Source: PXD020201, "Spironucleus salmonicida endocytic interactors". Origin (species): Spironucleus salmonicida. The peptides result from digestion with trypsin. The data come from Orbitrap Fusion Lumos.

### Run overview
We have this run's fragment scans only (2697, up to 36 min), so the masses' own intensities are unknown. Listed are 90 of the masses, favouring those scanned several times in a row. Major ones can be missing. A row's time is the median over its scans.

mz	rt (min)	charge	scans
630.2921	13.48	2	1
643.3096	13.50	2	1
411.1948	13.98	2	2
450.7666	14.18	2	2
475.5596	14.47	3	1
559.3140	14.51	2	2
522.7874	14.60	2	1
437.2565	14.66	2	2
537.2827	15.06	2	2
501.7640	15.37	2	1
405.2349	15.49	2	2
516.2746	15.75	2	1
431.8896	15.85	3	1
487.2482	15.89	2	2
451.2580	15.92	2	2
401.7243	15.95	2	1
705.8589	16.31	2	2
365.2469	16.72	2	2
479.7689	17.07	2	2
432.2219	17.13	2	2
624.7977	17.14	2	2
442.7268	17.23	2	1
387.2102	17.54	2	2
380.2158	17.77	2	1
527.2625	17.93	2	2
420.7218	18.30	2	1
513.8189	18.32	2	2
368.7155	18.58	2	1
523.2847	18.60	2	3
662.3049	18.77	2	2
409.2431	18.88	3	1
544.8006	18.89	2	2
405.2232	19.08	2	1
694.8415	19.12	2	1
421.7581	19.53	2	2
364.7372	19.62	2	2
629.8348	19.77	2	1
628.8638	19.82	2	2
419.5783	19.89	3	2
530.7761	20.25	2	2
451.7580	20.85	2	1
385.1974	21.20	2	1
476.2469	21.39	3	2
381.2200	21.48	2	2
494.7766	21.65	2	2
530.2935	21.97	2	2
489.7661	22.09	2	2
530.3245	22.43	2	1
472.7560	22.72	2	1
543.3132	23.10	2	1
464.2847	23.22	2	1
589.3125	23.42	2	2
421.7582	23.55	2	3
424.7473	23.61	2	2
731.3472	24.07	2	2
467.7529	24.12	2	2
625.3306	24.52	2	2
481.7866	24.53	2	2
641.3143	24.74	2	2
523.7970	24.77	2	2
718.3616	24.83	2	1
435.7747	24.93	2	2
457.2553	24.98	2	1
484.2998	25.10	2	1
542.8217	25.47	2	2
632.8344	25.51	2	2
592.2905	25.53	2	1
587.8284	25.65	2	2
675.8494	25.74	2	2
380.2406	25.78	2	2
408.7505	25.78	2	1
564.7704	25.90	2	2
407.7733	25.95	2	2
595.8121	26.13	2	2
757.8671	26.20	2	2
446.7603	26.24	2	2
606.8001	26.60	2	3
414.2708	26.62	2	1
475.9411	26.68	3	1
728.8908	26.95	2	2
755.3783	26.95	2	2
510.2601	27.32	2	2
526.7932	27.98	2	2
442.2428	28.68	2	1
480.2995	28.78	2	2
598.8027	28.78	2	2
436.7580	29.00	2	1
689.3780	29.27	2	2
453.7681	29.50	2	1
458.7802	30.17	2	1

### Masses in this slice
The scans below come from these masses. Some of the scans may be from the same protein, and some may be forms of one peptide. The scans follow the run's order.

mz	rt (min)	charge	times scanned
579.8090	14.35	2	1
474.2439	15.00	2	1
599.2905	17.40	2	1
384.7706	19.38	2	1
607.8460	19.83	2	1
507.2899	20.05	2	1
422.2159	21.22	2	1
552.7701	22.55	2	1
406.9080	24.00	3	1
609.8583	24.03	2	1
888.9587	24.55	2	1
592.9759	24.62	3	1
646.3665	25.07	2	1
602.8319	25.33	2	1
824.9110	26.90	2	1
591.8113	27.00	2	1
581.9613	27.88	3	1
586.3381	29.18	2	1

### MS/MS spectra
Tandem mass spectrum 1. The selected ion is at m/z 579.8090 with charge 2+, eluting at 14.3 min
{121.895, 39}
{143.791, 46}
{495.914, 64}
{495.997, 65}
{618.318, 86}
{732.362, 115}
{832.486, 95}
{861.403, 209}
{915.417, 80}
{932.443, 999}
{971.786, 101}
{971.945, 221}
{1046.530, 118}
Assignments:
618.318 → y5
732.362 → y6
861.403 → y7
932.443 → y8
915.417 → y8-NH3
Top hit: ILAENSQQQK [fairly confident, 90%]

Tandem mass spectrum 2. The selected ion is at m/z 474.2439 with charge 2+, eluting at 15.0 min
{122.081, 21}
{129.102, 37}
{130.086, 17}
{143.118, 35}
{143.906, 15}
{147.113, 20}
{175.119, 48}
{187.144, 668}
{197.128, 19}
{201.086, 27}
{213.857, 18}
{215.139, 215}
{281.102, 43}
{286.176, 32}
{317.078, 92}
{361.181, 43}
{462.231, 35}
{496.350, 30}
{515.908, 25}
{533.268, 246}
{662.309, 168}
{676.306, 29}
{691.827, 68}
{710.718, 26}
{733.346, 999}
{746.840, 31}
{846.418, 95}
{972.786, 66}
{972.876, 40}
Assignments:
175.119 → y1
361.181 → y3
462.231 → y4
533.268 → y5
662.309 → y6
733.346 → y7
215.139 → b2
286.176 → b3
197.128 → b2-H2O
187.144 → a2
201.086 → int(AE)
Top hit: TLAEATGER [confident, 99%]

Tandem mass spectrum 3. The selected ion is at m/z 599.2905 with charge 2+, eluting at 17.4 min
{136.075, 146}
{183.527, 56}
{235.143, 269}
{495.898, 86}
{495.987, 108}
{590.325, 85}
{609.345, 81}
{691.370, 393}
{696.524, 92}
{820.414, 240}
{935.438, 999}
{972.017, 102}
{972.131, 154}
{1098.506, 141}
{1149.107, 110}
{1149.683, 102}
Assignments:
590.325 → y5
691.370 → y6
820.414 → y7
935.438 → y8
1098.506 → y9
235.143 → a2
136.075 → imm. Y
Top hit: VYDETSLQSR [confident, 99%]

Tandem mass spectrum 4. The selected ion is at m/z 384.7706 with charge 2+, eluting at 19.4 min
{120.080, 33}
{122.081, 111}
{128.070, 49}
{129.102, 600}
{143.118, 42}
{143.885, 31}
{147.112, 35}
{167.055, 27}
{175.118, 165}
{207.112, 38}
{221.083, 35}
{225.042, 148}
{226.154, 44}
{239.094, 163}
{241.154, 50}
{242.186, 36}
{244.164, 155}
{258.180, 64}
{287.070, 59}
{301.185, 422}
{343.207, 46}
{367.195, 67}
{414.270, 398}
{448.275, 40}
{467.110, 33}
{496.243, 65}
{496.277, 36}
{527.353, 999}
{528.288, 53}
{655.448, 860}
Assignments:
147.112 → y1
244.164 → y2
301.185 → y3
414.270 → y4
527.353 → y5
655.448 → y6
242.186 → b2
129.102 → y1-H2O
226.154 → y2-H2O
Top hit: IKILGPK [fairly confident, 95%]

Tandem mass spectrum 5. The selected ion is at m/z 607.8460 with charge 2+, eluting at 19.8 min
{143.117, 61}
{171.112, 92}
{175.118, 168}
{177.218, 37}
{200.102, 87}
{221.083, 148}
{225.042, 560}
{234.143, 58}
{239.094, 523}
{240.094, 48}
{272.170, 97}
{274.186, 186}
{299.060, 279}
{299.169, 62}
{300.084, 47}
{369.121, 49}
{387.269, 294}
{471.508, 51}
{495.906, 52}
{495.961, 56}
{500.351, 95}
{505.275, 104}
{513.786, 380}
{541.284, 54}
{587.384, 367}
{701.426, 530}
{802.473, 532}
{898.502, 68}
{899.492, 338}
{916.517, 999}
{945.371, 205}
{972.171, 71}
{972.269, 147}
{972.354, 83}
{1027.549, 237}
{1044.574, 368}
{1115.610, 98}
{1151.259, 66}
Assignments:
175.118 → y1
274.186 → y2
387.269 → y3
500.351 → y4
587.384 → y5
701.426 → y6
802.473 → y7
916.517 → y8
1044.574 → y9
1115.610 → y10
171.112 → b2
299.169 → b3
898.502 → y8-H2O
899.492 → y8-NH3
1027.549 → y9-NH3
513.786 → y9-H2O²⁺
143.117 → a2
200.102 → int(AQ)
Top hit: VAQNTNSIIVR [confident, 99%]

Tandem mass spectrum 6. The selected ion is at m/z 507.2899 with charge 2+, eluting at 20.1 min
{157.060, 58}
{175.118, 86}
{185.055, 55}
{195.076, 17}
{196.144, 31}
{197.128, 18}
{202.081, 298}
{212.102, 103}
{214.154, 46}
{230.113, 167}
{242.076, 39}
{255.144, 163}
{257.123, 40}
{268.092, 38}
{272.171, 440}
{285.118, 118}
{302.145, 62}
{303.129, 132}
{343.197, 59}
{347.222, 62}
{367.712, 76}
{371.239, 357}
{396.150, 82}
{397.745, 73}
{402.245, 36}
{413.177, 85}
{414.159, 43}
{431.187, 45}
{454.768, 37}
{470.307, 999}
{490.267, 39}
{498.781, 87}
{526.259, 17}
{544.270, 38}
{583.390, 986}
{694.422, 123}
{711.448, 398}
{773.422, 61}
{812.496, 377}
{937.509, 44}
Assignments:
175.118 → y1
272.171 → y2
371.239 → y3
470.307 → y4
583.390 → y5
711.448 → y6
812.496 → y7
202.081 → b2
303.129 → b3
431.187 → b4
544.270 → b5
255.144 → y2-NH3
694.422 → y6-NH3
397.745 → y7-H2O²⁺
454.768 → y8-H2O²⁺
185.055 → b2-NH3
285.118 → b3-H2O
413.177 → b4-H2O
414.159 → b4-NH3
526.259 → b5-H2O
197.128 → int(VP)
212.102 → int(TQ-H2O)
230.113 → int(TQ)
343.197 → int(TQI)
Top hit: SNTQIVVPR [confident, 99%]

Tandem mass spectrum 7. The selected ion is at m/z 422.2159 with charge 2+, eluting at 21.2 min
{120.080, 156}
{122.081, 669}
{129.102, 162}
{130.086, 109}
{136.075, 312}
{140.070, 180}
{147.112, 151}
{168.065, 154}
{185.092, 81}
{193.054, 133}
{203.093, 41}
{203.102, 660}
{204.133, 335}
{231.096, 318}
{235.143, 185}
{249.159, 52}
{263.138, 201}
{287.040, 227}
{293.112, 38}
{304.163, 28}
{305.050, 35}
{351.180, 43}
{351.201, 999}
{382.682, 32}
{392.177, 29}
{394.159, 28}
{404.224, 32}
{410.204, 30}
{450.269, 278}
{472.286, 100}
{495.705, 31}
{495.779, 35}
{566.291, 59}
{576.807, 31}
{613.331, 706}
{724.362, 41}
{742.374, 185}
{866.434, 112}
Assignments:
147.112 → y1
204.133 → y2
351.201 → y3
450.269 → y4
613.331 → y5
742.374 → y6
231.096 → b2
394.159 → b3
129.102 → y1-H2O
130.086 → y1-NH3
724.362 → y6-H2O
203.102 → a2
235.143 → int(YV-CO)
263.138 → int(YV)
293.112 → int(EY)
304.163 → int(VFG)
392.177 → int(EYV)
410.204 → int(YVF)
120.080 → imm. F
136.075 → imm. Y
Top hit: TEYVFGK [confident, 99%]

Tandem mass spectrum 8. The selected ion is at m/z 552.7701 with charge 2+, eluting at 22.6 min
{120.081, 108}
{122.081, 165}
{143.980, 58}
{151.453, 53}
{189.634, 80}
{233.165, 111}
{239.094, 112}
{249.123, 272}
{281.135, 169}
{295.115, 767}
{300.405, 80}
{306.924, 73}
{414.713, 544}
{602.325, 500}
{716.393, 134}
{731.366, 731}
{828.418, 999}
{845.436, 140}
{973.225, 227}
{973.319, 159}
Assignments:
602.325 → y5
731.366 → y6
828.418 → y7
414.713 → y7²⁺
249.123 → a2
120.081 → imm. F
Top hit: EFPEDAQLR [leaning, 80%]; alternatively another sequence or form [doubtful, 20%]

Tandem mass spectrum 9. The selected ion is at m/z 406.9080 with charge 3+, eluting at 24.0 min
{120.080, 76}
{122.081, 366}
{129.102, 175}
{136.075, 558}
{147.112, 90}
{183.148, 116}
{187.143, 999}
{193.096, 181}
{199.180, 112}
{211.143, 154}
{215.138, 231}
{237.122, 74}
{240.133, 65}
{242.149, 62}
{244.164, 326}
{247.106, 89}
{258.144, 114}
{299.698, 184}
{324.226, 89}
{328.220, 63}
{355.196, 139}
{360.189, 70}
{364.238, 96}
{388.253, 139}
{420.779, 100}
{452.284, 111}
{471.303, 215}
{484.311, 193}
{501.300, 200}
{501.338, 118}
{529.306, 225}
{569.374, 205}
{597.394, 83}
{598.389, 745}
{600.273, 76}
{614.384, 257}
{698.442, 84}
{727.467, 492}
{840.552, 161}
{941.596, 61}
Assignments:
147.112 → y1
244.164 → y2
501.300 → y4
614.384 → y5
727.467 → y6
364.238 → y6²⁺
840.552 → y7
420.779 → y7²⁺
941.596 → y8
471.303 → y8²⁺
129.102 → y1-H2O
355.196 → y3-H2O
242.149 → y4-H2O²⁺
328.220 → int(TLL)
484.311 → int(LIKE)
136.075 → imm. Y
Top hit: GGYTLLIKEPK [confident, 99%]

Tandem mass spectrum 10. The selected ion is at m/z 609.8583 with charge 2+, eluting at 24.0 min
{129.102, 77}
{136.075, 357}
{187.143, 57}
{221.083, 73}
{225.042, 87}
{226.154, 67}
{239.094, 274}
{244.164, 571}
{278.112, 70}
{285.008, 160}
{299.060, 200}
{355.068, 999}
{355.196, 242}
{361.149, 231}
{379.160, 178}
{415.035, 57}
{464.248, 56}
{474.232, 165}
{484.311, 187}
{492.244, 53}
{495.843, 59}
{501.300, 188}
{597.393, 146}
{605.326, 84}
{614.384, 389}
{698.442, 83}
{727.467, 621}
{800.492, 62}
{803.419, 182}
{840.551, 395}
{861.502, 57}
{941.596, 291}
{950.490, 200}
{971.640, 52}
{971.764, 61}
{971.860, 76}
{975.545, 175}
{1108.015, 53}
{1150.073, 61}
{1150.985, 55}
Same neutral mass as scan 9, in a different charge state and at about the same time. The peaks in common include scan 9's y2, y4, y5, y6, y7 and y8.
Assignments:
244.164 → y2
501.300 → y4
614.384 → y5
727.467 → y6
840.551 → y7
941.596 → y8
278.112 → b3
379.160 → b4
492.244 → b5
605.326 → b6
975.545 → b9
129.102 → y1-H2O
226.154 → y2-H2O
355.196 → y3-H2O
361.149 → b4-H2O
474.232 → b5-H2O
464.248 → a5
484.311 → int(LIKE)
136.075 → imm. Y
Top hit: GGYTLLIKEPK [confident, 99%]

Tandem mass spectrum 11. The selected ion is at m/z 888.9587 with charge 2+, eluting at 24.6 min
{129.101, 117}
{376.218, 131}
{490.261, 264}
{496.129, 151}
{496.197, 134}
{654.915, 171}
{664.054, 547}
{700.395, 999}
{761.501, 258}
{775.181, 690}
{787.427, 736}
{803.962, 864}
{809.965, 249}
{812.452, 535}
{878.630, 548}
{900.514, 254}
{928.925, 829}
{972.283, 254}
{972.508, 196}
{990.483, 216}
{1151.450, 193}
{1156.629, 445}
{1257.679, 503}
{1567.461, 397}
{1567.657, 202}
Assignments:
376.218 → y3
490.261 → y4
700.395 → y6
787.427 → y7
900.514 → y8
1156.629 → y11
1257.679 → y12
990.483 → b9
129.101 → y1-H2O
Top hit: KDEFTANALSPLNTQK [fairly confident, 90%]

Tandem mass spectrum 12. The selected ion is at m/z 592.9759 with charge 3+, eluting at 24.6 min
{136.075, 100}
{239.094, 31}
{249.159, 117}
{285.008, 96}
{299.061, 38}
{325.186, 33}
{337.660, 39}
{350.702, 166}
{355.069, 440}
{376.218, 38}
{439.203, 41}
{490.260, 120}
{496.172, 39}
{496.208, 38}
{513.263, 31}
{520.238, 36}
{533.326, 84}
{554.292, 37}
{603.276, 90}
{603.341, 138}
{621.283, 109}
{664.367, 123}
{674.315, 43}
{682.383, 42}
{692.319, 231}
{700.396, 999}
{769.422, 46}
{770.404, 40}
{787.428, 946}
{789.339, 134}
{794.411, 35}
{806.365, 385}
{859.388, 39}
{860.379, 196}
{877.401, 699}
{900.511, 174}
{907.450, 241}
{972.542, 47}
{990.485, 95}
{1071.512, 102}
The same neutral mass as scan 11, at another charge and at about the same time. Recurring here: scan 11's b9, y3, y4, y6, y7 and y8.
Assignments:
376.218 → y3
490.260 → y4
603.341 → y5
700.396 → y6
350.702 → y6²⁺
787.428 → y7
900.511 → y8
520.238 → b4
621.283 → b5
692.319 → b6
806.365 → b7
877.401 → b8
439.203 → b8²⁺
990.485 → b9
682.383 → y6-H2O
769.422 → y7-H2O
770.404 → y7-NH3
603.276 → b5-H2O
674.315 → b6-H2O
337.660 → b6-H2O²⁺
789.339 → b7-NH3
859.388 → b8-H2O
860.379 → b8-NH3
325.186 → int(PLN)
554.292 → int(PLNTQ)
Top hit: KDEFTANALSPLNTQK [confident, 99%]

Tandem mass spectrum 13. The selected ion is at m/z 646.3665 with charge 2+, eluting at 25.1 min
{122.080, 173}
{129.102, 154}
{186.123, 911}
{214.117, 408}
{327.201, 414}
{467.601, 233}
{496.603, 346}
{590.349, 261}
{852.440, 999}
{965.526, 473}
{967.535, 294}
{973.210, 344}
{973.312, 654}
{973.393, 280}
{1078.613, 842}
Assignments:
590.349 → y5
852.440 → y7
965.526 → y8
1078.613 → y9
214.117 → b2
327.201 → b3
129.102 → y1-H2O
186.123 → a2
Top hit: NVLIFDDKTVK [fairly confident, 90%]

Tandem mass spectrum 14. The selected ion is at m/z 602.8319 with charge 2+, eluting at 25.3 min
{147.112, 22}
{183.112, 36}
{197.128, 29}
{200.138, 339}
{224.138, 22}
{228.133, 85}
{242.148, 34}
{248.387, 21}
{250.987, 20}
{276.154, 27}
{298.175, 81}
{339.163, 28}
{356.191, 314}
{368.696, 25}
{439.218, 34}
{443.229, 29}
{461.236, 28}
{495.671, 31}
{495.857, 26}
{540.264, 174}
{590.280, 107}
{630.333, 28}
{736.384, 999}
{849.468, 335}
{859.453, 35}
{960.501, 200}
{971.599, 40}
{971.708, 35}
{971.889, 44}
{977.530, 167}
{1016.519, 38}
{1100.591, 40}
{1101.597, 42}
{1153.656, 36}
Assignments:
147.112 → y1
276.154 → y2
439.218 → y3
540.264 → y4
736.384 → y6
368.696 → y6²⁺
849.468 → y7
977.530 → y8
228.133 → b2
356.191 → b3
960.501 → y8-NH3
339.163 → b3-NH3
200.138 → a2
197.128 → int(PV)
242.148 → int(LQ)
298.175 → int(PVT)
461.236 → int(PVTY)
590.280 → int(PVTYE)
Top hit: NLQIPVTYEK [confident, 99%]

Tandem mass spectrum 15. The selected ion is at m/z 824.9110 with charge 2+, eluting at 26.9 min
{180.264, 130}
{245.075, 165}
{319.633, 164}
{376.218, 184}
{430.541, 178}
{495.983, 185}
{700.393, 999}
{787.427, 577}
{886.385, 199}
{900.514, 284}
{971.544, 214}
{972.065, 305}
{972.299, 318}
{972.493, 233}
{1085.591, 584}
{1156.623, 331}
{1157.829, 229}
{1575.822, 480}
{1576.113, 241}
Against scan 11, this peptide measures about 128.10 Da lighter. The peaks in common include scan 11's y3, y6, y7, y8 and y11.
Assignments:
376.218 → y3
700.393 → y6
787.427 → y7
900.514 → y8
971.544 → y9
1085.591 → y10
1156.623 → y11
245.075 → b2
Top hit: DEFTANALSPLNTQK [confident, 99%]

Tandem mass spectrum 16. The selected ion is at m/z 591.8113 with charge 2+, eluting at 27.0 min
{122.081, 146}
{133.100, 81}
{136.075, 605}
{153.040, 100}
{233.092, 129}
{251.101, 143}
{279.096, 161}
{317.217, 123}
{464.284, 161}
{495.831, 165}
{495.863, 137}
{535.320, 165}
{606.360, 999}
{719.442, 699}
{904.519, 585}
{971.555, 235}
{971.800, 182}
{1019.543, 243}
Assignments:
317.217 → y3
464.284 → y4
535.320 → y5
606.360 → y6
719.442 → y7
904.519 → y9
1019.543 → y10
279.096 → b2
251.101 → a2
136.075 → imm. Y
Top hit: YDGQIAAFGIK [confident, 99%]

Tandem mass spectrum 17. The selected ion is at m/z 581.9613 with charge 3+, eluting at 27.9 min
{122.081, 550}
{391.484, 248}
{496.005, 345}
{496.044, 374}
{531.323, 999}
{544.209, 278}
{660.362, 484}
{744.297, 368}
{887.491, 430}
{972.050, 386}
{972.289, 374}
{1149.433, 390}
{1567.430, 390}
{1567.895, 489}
Assignments:
531.323 → y5
660.362 → y6
887.491 → y8
744.297 → b7
Top hit: AQEM[+15.9949]NPGINIEALTAR [fairly confident, 90%]

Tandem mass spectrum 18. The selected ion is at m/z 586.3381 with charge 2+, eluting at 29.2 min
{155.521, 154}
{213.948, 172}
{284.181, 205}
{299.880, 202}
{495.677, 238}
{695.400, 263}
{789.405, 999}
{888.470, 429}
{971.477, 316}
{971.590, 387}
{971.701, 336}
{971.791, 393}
Assignments:
789.405 → y7
888.470 → y8
Top hit: VALVEALTEAR [tentative, 60%]; alternatively another sequence or form [tentative, 40%]

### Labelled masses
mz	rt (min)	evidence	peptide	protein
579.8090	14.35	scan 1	ILAENSQQQK	Uncharacterized protein (V6LV66)
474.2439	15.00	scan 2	TLAEATGER	Uncharacterized protein (V6LV66)
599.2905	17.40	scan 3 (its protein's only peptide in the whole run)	VYDETSLQSR	Uncharacterized protein (V6LHU7) (rests on one peptide)
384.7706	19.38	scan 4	IKILGPK	Ubiquitin-like 1-activating enzyme E1A (V6LGR4)
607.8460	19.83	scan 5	VAQNTNSIIVR	Uncharacterized protein (V6LV66)
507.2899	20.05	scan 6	SNTQIVVPR	Ubiquitin-like 1-activating enzyme E1A (V6LGR4)
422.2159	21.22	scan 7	TEYVFGK	Ubiquitin-like 1-activating enzyme E1A (V6LGR4)
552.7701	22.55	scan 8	EFPEDAQLR (uncertain)	Ubiquitin-like 1-activating enzyme E1A (V6LGR4), if the peptide is right
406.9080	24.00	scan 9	GGYTLLIKEPK	Ubiquitin-like 1-activating enzyme E1A (V6LGR4)
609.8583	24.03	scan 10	GGYTLLIKEPK	Ubiquitin-like 1-activating enzyme E1A (V6LGR4)
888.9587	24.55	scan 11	KDEFTANALSPLNTQK	Ubiquitin-like 1-activating enzyme E1A (V6LGR4)
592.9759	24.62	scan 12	KDEFTANALSPLNTQK	Ubiquitin-like 1-activating enzyme E1A (V6LGR4)
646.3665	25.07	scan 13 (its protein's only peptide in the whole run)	NVLIFDDKTVK	Uncharacterized protein (A0A9P8RYW8) (rests on one peptide)
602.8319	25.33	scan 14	NLQIPVTYEK	Ubiquitin-like 1-activating enzyme E1A (V6LGR4)
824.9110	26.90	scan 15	DEFTANALSPLNTQK	Ubiquitin-like 1-activating enzyme E1A (V6LGR4)
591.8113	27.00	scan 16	YDGQIAAFGIK	Ubiquitin-like 1-activating enzyme E1A (V6LGR4)
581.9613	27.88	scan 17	AQEM[+15.9949]NPGINIEALTAR	Ubiquitin-like 1-activating enzyme E1A (V6LGR4)
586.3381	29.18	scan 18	VALVEALTEAR (uncertain)	Uncharacterized protein (V6LV66), if the peptide is right

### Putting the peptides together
- Scans 1, 2 and 5: 3 peptides of Uncharacterized protein (SS50377_11142, V6LV66). These scans cover residues 103-111, 465-475 and 942-951 of its 1005 residues. Scan 18 may belong here too.
- Scans 4, 6, 7, 9, 10, 11, 12, 14, 15, 16 and 17: 9 peptides of Ubiquitin-like 1-activating enzyme E1A (SS50377_16749, V6LGR4). These scans cover residues 11-17, 79-94, 236-242, 273-283, 423-433, 508-523, 575-583 and 810-819 of its 1018 residues. Scan 8 may belong here too.